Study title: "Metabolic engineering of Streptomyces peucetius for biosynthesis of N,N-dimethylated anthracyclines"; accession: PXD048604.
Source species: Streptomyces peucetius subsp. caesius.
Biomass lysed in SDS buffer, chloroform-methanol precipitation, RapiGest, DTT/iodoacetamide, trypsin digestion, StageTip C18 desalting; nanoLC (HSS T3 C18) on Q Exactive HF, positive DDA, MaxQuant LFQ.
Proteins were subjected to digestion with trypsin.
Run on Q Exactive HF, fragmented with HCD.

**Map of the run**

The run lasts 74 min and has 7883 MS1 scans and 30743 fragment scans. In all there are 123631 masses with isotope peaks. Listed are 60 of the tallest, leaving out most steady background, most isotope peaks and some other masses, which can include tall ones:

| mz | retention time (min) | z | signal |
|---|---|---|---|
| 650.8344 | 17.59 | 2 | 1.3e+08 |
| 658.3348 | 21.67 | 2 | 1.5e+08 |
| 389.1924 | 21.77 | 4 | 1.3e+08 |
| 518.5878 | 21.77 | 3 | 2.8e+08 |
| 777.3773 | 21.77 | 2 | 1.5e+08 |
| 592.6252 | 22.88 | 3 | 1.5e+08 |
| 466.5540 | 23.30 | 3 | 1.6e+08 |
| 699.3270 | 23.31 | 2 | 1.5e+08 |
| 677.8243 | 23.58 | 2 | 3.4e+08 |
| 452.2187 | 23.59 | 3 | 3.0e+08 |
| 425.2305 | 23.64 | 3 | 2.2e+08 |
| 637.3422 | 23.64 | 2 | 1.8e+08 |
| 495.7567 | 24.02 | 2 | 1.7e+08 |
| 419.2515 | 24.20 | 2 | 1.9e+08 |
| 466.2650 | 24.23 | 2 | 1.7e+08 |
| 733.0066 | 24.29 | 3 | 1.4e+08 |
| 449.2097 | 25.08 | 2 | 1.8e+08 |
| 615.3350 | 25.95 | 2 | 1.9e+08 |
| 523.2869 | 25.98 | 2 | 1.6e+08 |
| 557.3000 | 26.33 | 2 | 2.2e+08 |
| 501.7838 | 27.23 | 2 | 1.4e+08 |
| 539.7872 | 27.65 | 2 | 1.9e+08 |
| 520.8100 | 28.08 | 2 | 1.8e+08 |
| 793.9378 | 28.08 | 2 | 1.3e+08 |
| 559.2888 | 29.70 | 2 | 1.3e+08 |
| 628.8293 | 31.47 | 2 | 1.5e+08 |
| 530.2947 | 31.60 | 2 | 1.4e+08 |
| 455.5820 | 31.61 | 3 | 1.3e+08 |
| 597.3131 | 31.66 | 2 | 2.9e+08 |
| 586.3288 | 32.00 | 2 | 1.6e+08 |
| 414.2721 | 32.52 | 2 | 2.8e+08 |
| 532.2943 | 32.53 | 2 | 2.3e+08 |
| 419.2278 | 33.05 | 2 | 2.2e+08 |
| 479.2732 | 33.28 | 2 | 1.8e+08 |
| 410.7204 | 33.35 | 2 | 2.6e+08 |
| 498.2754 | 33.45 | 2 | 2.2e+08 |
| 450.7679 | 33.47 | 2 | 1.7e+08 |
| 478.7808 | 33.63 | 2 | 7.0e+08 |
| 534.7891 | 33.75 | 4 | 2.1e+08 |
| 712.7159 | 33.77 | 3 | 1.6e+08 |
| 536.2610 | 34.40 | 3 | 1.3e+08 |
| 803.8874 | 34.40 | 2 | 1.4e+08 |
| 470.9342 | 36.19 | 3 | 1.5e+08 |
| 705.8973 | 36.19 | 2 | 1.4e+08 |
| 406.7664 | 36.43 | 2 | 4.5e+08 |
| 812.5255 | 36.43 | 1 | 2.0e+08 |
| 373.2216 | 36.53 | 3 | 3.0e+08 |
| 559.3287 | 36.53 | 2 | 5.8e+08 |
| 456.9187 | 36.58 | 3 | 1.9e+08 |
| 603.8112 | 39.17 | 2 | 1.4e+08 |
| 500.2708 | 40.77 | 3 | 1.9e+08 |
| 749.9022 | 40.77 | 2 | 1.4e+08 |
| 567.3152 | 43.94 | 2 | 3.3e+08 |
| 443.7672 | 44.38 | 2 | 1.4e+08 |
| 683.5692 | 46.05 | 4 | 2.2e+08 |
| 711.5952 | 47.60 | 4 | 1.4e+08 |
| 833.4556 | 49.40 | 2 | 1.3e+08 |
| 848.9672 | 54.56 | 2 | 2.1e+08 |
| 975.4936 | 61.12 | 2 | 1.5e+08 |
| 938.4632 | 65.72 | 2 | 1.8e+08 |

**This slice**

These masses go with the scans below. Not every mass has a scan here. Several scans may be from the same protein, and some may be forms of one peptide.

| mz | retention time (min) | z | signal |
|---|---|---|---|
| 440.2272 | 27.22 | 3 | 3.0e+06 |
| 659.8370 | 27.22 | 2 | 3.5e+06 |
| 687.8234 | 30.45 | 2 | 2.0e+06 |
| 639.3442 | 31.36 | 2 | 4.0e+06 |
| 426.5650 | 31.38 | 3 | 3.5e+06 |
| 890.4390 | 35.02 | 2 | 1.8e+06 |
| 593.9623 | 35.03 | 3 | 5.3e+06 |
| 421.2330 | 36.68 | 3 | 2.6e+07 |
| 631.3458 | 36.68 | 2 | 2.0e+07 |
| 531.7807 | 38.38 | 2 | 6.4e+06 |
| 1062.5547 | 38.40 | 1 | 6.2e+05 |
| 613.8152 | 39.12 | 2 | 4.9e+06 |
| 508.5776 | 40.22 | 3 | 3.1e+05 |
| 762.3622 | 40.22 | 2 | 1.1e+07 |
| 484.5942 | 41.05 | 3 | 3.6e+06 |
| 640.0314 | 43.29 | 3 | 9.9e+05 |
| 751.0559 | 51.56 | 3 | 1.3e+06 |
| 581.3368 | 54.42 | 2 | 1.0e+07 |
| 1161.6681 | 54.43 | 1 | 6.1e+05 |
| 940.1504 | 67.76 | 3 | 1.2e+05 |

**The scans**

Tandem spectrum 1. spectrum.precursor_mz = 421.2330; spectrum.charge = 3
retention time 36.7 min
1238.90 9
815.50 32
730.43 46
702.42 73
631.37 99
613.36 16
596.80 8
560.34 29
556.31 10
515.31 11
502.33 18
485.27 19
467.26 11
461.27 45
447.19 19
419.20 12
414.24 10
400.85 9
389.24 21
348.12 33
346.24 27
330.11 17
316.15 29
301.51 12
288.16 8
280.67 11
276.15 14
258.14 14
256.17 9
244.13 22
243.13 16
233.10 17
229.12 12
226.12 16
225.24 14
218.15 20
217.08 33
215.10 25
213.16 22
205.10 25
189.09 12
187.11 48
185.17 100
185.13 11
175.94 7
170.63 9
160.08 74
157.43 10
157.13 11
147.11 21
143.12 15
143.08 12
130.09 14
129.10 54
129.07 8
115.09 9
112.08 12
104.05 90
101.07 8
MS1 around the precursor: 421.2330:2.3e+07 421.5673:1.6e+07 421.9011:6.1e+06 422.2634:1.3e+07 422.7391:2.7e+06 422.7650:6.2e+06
Plausible peptides:
#1 MTDVIAAVDKAK	high, 99%
Protein: BMP family ABC transporter substrate-binding protein (OGH68_22815, A0ABY6IAH3)
Peak assignments:
- 104.05: Imm-M
- 115.09: internal AA-CO
- 129.10: y1-H2O+
- 130.09: y1-NH3+
- 143.08: internal AA
- 147.11: y1+
- 157.13: internal IA-CO
- 185.13: internal IA
- 185.17: internal VI-CO
- 187.11: internal DV-CO
- 189.09: internal TD-CO
- 205.10: a2+
- 213.16: internal VI
- 215.10: internal DV
- 217.08: internal TD
- 218.15: y2+
- 233.10: b2+
- 244.13: internal DK
- 256.17: internal IAA
- 280.67: y5++
- 316.15: internal TDV
- 330.11: b3-H2O+
- 346.24: y3+
- 348.12: b3+
- 414.24: internal AVDK
- 419.20: a4+
- 447.19: b4+
- 461.27: y4+
- 560.34: y5+
- 631.37: y6+
- 702.42: y7+
- 815.50: y8+

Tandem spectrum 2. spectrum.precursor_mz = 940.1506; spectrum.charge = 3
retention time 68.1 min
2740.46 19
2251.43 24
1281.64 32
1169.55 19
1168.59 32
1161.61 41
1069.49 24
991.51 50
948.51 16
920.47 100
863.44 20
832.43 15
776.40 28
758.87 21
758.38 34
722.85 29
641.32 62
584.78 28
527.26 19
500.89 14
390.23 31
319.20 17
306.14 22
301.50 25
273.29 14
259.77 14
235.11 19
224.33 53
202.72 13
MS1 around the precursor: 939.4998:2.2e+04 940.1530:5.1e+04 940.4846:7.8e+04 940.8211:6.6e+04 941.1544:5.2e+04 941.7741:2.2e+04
Plausible peptides:
#1 AAAQGQLDAGADVIYAAAGLAGSGSIEATAK	fairly high, 90%
Protein: BMP family ABC transporter substrate-binding protein (OGH68_22815, A0ABY6IAH3)
Peak assignments:
- 235.11: internal YA
- 306.14: internal YAA
- 319.20: y3+
- 390.23: y4+
- 527.26: b6+
- 863.44: y9+
- 920.47: y10+
- 991.51: y11+
- 1069.49: b12+
- 1161.61: y13+
- 1281.64: b14+

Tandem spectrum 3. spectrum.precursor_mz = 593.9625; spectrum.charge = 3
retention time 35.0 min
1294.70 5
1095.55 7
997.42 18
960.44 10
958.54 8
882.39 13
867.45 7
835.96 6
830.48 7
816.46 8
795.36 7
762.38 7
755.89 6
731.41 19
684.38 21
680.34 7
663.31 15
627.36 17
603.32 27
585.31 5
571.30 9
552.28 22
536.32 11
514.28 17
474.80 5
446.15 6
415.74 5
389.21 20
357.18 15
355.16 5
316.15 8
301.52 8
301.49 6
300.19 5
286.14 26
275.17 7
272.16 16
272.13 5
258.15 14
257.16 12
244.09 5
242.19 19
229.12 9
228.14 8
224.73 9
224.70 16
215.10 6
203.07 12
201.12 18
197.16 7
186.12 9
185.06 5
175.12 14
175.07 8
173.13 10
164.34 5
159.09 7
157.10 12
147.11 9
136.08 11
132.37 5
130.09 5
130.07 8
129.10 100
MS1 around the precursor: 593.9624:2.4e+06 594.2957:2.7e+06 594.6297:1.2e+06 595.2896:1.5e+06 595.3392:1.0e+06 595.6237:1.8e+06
Plausible peptides:
#1 AGKWAIGVDSDQYNQK	high, 99%
Protein: BMP family ABC transporter substrate-binding protein (OGH68_22815, A0ABY6IAH3)
Peak assignments:
- 129.10: y1-H2O+
- 130.09: y1-NH3+
- 136.08: Imm-Y
- 147.11: y1+
- 159.09: Imm-W
- 257.16: b3+
- 258.15: y2-NH3+
- 275.17: y2+
- 389.21: y3+
- 446.15: internal DSDQ
- 514.28: b5+
- 552.28: y4+
- 627.36: b6+
- 663.31: y5-NH3+
- 680.34: y5+
- 684.38: b7+
- 795.36: y6+
- 882.39: y7+
- 997.42: y8+

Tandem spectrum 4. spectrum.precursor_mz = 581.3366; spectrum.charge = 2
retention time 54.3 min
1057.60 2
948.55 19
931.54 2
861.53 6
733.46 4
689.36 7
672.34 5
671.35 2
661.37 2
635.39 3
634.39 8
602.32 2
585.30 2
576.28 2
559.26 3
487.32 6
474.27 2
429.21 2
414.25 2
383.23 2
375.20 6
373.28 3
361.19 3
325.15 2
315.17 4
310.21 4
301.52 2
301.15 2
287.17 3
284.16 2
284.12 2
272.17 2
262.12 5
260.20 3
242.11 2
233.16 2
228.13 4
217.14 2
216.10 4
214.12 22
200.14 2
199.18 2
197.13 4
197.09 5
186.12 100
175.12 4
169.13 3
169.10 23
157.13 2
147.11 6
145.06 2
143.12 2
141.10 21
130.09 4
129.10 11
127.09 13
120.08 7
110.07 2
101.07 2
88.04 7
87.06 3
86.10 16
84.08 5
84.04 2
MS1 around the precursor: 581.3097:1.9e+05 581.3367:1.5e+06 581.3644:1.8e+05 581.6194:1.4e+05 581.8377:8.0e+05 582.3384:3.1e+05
Plausible peptides:
#1 NVSGAVFNLIK	high, 99%
Protein: BMP family ABC transporter substrate-binding protein (OGH68_22815, A0ABY6IAH3)
Peak assignments:
- 84.08: Imm-K-NH3
- 86.10: Imm-L/I
- 87.06: a1+
- 120.08: Imm-F
- 129.10: y1-H2O+
- 130.09: y1-NH3+
- 145.06: internal SG
- 147.11: y1+
- 186.12: a2+
- 197.09: b2-NH3+
- 200.14: internal NL-CO
- 214.12: b2+
- 216.10: internal SGA
- 228.13: internal NL
- 260.20: y2+
- 262.12: internal FN
- 284.12: b3-NH3+
- 301.15: b3+
- 315.17: internal VSGA
- 361.19: internal VFN
- 373.28: y3+
- 375.20: internal FNL
- 429.21: b5+
- 474.27: internal VFNL
- 487.32: y4+
- 634.39: y5+
- 733.46: y6+
- 861.53: y8+
- 948.55: y9+

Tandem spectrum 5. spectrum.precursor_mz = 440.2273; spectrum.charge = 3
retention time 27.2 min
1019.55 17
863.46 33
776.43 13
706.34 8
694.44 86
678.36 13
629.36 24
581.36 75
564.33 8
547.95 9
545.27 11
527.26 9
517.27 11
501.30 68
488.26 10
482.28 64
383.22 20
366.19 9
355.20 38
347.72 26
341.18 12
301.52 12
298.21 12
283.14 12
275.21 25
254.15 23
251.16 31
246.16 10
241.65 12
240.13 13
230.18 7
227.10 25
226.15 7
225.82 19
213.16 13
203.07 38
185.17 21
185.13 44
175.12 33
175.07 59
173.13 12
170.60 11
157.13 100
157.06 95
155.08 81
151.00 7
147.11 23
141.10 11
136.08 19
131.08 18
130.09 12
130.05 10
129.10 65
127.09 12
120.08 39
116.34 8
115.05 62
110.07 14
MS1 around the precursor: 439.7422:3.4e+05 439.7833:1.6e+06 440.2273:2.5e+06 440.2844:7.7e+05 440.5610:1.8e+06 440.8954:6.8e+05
Plausible peptides:
#1 SDPGVSFGAPEKK	high, 99%
Peak assignments:
- 120.08: Imm-F
- 129.10: y1-H2O+
- 130.09: y1-NH3+
- 147.11: y1+
- 175.07: a2+
- 203.07: b2+
- 251.16: y4++
- 254.15: internal PGV
- 275.21: y2+
- 341.18: internal PGVS
- 355.20: internal PEK
- 501.30: y4+
- 629.36: y6+
- 776.43: y7+
- 863.46: y8+
- 1019.55: y10+
Probably co-isolated: AIIVVHAR/2 at m/z 439.78, with y1+ 175.12, b2+ 185.13, y2+ 246.16, b3+ 298.21, y3+ 383.22, y4+ 482.28, y5+ 581.36, y6+ 694.44

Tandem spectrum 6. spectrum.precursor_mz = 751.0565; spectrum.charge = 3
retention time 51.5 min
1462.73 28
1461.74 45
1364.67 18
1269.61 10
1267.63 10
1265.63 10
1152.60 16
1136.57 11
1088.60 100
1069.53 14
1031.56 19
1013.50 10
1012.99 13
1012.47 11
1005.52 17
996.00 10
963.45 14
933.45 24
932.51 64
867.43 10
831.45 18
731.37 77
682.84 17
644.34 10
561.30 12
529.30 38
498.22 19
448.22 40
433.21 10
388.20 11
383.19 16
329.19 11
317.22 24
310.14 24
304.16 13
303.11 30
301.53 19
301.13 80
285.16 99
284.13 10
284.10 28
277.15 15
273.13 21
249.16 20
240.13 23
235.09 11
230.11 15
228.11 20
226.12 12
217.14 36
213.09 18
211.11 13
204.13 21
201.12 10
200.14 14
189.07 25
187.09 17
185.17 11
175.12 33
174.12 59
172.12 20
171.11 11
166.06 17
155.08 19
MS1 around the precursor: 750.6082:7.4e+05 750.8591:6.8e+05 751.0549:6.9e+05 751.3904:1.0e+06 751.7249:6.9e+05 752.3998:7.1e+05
Plausible peptides:
#1 [Carbamidomethyl]-VQYLTQPPDFGGFSKPDLGK	medium, 75%
Protein: BMP family ABC transporter substrate-binding protein (OGH68_22815, A0ABY6IAH3), if the peptide is right
Peak assignments:
- 204.13: y2+
- 285.16: b2+
- 310.14: internal PPD
- 317.22: y3+
- 383.19: internal PDLG
- 448.22: b3+
- 529.30: y5+
- 561.30: b4+
- 644.34: b5-H2O+
- 682.84: y13++
- 731.37: y14++
- 1005.52: y10+
- 1152.60: y11+
- 1267.63: y12+
- 1364.67: y13+
- 1461.74: y14+

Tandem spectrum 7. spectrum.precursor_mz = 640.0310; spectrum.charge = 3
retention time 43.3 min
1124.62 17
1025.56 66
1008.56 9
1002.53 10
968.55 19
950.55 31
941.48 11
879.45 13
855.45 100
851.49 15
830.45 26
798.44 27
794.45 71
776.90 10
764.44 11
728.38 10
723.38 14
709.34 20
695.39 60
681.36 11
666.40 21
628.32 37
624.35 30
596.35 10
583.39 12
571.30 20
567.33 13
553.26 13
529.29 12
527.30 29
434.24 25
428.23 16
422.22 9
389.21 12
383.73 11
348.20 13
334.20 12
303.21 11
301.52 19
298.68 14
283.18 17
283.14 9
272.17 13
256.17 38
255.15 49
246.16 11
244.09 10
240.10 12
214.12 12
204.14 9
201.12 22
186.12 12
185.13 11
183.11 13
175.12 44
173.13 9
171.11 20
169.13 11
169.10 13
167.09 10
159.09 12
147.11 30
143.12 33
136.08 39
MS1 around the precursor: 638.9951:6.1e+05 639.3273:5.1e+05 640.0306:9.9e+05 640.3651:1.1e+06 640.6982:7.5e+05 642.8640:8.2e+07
Plausible peptides:
#1 AGPGKNVAVVGLGGLGHMGVK	high, 98%
Peak assignments:
- 143.12: internal VA-CO
- 147.11: y1+
- 171.11: internal VA
- 186.12: internal GK
- 214.12: internal NV
- 255.15: a4+
- 256.17: internal VVG
- 283.14: b4+
- 283.18: internal PGK
- 303.21: y3+
- 348.20: b8++
- 389.21: b9-NH3++
- 428.23: y9++
- 434.24: y4+
- 567.33: internal PGKNVA
- 571.30: y5+
- 624.35: b7+
- 628.32: y6+
- 695.39: b8+
- 794.45: b9+
- 798.44: y8+
- 855.45: y9+
- 950.55: b11+
- 968.55: y10+
- 1025.56: y11+
- 1124.62: y12+

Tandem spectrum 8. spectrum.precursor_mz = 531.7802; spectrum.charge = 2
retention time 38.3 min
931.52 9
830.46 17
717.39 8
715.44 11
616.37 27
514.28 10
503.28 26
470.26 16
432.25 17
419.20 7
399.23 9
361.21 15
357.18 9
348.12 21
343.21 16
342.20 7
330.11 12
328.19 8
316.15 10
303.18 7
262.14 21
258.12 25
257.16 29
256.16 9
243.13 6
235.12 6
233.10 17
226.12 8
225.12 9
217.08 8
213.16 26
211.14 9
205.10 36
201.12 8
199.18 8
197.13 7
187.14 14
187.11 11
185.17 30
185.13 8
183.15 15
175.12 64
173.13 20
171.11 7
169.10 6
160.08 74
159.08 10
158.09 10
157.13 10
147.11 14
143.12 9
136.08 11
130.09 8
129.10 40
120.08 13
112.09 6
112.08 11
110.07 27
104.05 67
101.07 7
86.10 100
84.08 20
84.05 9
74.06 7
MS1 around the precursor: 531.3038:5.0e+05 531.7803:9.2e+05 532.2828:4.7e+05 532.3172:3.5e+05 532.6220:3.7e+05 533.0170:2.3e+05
Compared with scan 1, this peptide measures about 199.13 Da lighter. Shared peaks include scan 1's b2+, b3+ and y1+. Moved by the same mass: scan 1's y4+ to 262.14 (y2+ here), y5+ to 361.21 (y3+ here), y6+ to 432.25 (y4+ here), y7+ to 503.28 (y5+ here), y8+ to 616.37 (y6+ here).
Plausible peptides:
#1 MTDVIAAVDK	high, 99%
Protein: BMP family ABC transporter substrate-binding protein (OGH68_22815, A0ABY6IAH3)
Peak assignments:
- 74.06: Imm-T
- 84.08: Imm-K-NH3
- 86.10: Imm-L/I
- 104.05: Imm-M
- 129.10: y1-H2O+
- 130.09: y1-NH3+
- 147.11: y1+
- 205.10: a2+
- 233.10: b2+
- 256.16: internal IAA
- 262.14: y2+
- 316.15: internal TDV
- 328.19: internal DVI
- 330.11: b3-H2O+
- 348.12: b3+
- 357.18: internal AAVD
- 361.21: y3+
- 399.23: internal DVIA
- 432.25: y4+
- 503.28: y5+
- 616.37: y6+
- 715.44: y7+
- 830.46: y8+
- 931.52: y9+

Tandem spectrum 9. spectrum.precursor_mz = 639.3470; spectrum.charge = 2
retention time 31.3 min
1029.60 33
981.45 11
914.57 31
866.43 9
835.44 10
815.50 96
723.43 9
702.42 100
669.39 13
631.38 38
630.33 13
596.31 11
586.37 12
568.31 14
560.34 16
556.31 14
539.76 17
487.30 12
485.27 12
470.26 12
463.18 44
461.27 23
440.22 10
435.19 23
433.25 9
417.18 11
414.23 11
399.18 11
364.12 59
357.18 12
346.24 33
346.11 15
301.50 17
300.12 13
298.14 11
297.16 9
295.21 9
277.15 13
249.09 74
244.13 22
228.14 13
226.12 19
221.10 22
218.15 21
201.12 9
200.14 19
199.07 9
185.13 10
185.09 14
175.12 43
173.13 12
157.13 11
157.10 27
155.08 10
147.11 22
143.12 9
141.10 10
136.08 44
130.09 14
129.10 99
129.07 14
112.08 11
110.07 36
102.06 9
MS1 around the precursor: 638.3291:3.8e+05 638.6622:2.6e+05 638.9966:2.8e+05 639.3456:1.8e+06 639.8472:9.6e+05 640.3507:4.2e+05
Against scan 1, the neutral mass is about 16.00 Da heavier. The peaks in common include scan 1's y1+, y2+, y3+, y4+, y5+, y6+, y7+ and y8+. Shifted by that mass: scan 1's b2+ to 249.09, b3+ to 364.12, b4+ to 463.18.
Plausible peptides:
#1 M[Oxidation]TDVIAAVDKAK	high, 99%
Protein: BMP family ABC transporter substrate-binding protein (OGH68_22815, A0ABY6IAH3)
Peak assignments:
- 129.10: y1-H2O+
- 130.09: y1-NH3+
- 147.11: y1+
- 157.13: internal IA-CO
- 185.09: b2-CH4SO+
- 185.13: internal IA
- 200.14: y2-H2O+
- 201.12: y2-NH3+
- 218.15: y2+
- 221.10: a2+
- 244.13: internal DK
- 249.09: b2+
- 300.12: b3-CH4SO+
- 346.11: b3-H2O+
- 346.24: y3+
- 357.18: internal AAVD
- 364.12: b3+
- 399.18: b4-CH4SO+
- 414.23: internal AVDK
- 435.19: a4+
- 461.27: y4+
- 463.18: b4+
- 560.34: y5+
- 630.33: p-H2O++
- 631.38: y6+
- 702.42: y7+
- 815.50: y8+
- 914.57: y9+
- 1029.60: y10+

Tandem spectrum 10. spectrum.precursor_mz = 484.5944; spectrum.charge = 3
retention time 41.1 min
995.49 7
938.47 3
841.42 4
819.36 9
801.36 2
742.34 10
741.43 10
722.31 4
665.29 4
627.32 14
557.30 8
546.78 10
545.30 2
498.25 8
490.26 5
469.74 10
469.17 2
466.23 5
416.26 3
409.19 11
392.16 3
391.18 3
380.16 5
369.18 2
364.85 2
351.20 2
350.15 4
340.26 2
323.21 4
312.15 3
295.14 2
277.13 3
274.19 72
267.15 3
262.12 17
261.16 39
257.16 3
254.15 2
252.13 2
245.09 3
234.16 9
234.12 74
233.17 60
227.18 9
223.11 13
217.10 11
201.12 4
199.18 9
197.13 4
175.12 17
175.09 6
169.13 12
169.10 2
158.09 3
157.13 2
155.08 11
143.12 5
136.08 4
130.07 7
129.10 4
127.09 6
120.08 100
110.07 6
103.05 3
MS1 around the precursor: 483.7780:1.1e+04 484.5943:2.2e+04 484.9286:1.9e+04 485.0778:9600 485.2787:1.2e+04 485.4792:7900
Plausible peptides:
#1 FLVPGPVDHTDVR	high, 99%
Peak assignments:
- 110.07: Imm-H
- 120.08: Imm-F
- 127.09: internal PG-CO
- 155.08: internal PG
- 158.09: y1-NH3+
- 169.13: internal VP-CO
- 175.12: y1+
- 197.13: internal VP
- 233.17: a2+
- 252.13: internal PGP
- 254.15: internal VPG
- 257.16: y2-NH3+
- 261.16: b2+
- 274.19: y2+
- 312.15: internal PVD
- 351.20: internal VPGP
- 364.85: y10+++
- 369.18: internal GPVD
- 466.23: internal PGPVD
- 469.17: internal DHTD
- 469.74: y8++
- 490.26: y4+
- 498.25: y9++
- 546.78: y10++
- 627.32: y5+
- 665.29: internal PVDHTD
- 841.42: y7+
- 938.47: y8+
- 995.49: y9+

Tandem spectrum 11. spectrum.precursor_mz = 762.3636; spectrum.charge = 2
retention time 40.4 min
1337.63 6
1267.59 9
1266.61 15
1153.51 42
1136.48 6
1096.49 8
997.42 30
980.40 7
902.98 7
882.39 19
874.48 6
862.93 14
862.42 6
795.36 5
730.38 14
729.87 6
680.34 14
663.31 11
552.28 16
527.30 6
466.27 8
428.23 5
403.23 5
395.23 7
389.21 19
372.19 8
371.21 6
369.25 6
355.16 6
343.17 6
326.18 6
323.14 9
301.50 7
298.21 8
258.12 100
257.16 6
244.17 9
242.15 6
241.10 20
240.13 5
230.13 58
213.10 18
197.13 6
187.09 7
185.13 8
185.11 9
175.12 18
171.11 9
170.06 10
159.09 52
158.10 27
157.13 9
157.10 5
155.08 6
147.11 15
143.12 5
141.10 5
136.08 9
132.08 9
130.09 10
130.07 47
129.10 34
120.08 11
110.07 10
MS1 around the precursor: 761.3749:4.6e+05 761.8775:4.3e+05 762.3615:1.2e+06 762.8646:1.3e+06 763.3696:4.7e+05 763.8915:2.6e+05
Against scan 3, this peptide measures about 256.15 Da lighter. Recurring here: scan 3's y1+, y3+, y4+, y5+, y6+, y7+ and y8+. Moved by the same mass: that scan's b5+ to 258.12 (b2+ here), b6+ to 371.21 (b3+ here), b7+ to 428.23 (b4+ here).
Plausible peptides:
#1 WAIGVDSDQYNQK	high, 99%
Protein: BMP family ABC transporter substrate-binding protein (OGH68_22815, A0ABY6IAH3)
Peak assignments:
- 129.10: y1-H2O+
- 130.09: y1-NH3+
- 136.08: Imm-Y
- 143.12: internal IG-CO
- 147.11: y1+
- 157.10: internal GV
- 157.13: internal AI-CO
- 159.09: Imm-W
- 171.11: internal IG
- 185.13: internal AI
- 230.13: a2+
- 242.15: internal AIG
- 257.16: y2-H2O+
- 258.12: b2+
- 371.21: b3+
- 372.19: y3-NH3+
- 389.21: y3+
- 428.23: b4+
- 527.30: b5+
- 552.28: y4+
- 663.31: y5-NH3+
- 680.34: y5+
- 795.36: y6+
- 882.39: y7+
- 980.40: y8-NH3+
- 997.42: y8+
- 1096.49: y9+
- 1136.48: y10-NH3+
- 1153.51: y10+
- 1266.61: y11+
- 1337.63: y12+

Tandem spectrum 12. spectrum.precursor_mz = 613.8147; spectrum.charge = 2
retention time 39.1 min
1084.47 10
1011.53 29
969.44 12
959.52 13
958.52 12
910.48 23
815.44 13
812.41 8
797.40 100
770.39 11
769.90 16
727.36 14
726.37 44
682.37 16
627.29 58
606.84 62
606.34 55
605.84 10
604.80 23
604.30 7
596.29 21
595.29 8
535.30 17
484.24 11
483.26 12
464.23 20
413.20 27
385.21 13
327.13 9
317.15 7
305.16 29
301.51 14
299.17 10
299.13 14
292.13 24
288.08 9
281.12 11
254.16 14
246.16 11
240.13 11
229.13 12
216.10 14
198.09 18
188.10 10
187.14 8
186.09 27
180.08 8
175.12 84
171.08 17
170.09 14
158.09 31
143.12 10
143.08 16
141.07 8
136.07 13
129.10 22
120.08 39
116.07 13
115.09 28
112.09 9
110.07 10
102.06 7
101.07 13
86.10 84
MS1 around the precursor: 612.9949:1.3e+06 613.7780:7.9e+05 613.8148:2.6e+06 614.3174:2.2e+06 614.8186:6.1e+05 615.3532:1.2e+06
Plausible peptides:
#1 QSTLAVYSMAR	high, 99%
Peak assignments:
- 86.10: Imm-L/I
- 101.07: a1+
- 112.09: Imm-R-NH3
- 136.07: Imm-Y
- 158.09: y1-NH3+
- 175.12: y1+
- 188.10: a2+
- 198.09: b2-H2O+
- 216.10: b2+
- 229.13: y2-NH3+
- 246.16: y2+
- 299.13: b3-H2O+
- 317.15: b3+
- 413.20: b4-NH3+
- 464.23: y4+
- 483.26: b5-H2O+
- 484.24: b5-NH3+
- 604.80: p-H2O++
- 627.29: y5+
- 726.37: y6+
- 797.40: y7+
- 910.48: y8+
- 1011.53: y9+
Probably co-isolated: AADGDDFAFAAR/2 at m/z 613.78, with b2+ 143.08, y5+ 535.30, y6+ 682.37, y9+ 969.44, y10+ 1084.47

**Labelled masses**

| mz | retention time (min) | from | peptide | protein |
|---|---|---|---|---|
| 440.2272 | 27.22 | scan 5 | SDPGVSFGAPEKK | - |
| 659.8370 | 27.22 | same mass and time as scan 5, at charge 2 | SDPGVSFGAPEKK | - |
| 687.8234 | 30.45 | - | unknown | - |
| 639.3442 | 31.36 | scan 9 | M[Oxidation]TDVIAAVDKAK | BMP family ABC transporter substrate-binding protein (A0ABY6IAH3) |
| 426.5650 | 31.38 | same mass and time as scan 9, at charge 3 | M[Oxidation]TDVIAAVDKAK | BMP family ABC transporter substrate-binding protein (A0ABY6IAH3) |
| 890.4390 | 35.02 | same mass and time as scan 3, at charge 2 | AGKWAIGVDSDQYNQK | BMP family ABC transporter substrate-binding protein (A0ABY6IAH3) |
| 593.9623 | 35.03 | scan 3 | AGKWAIGVDSDQYNQK | BMP family ABC transporter substrate-binding protein (A0ABY6IAH3) |
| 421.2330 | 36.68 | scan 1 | MTDVIAAVDKAK | BMP family ABC transporter substrate-binding protein (A0ABY6IAH3) |
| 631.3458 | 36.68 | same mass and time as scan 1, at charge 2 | MTDVIAAVDKAK | BMP family ABC transporter substrate-binding protein (A0ABY6IAH3) |
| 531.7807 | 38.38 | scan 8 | MTDVIAAVDK | BMP family ABC transporter substrate-binding protein (A0ABY6IAH3) |
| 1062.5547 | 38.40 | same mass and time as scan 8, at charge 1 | MTDVIAAVDK | BMP family ABC transporter substrate-binding protein (A0ABY6IAH3) |
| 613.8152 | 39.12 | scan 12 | QSTLAVYSMAR | - |
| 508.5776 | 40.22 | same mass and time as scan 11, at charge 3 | WAIGVDSDQYNQK | BMP family ABC transporter substrate-binding protein (A0ABY6IAH3) |
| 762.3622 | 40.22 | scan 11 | WAIGVDSDQYNQK | BMP family ABC transporter substrate-binding protein (A0ABY6IAH3) |
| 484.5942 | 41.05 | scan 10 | FLVPGPVDHTDVR | - |
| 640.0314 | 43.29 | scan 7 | AGPGKNVAVVGLGGLGHMGVK | - |
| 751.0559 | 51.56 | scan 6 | [Carbamidomethyl]-VQYLTQPPDFGGFSKPDLGK (uncertain) | BMP family ABC transporter substrate-binding protein (A0ABY6IAH3), if the peptide is right |
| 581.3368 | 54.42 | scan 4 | NVSGAVFNLIK | BMP family ABC transporter substrate-binding protein (A0ABY6IAH3) |
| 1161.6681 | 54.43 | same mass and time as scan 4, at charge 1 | NVSGAVFNLIK | BMP family ABC transporter substrate-binding protein (A0ABY6IAH3) |
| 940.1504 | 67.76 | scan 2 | AAAQGQLDAGADVIYAAAGLAGSGSIEATAK | BMP family ABC transporter substrate-binding protein (A0ABY6IAH3) |

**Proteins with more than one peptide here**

- Scans 1, 2, 3, 4, 8, 9 and 11: 6 peptides of BMP family ABC transporter substrate-binding protein (OGH68_22815, A0ABY6IAH3). These scans cover residues 220-266, 282-292 and 325-336 of its 350 residues. Scan 6 may belong here too.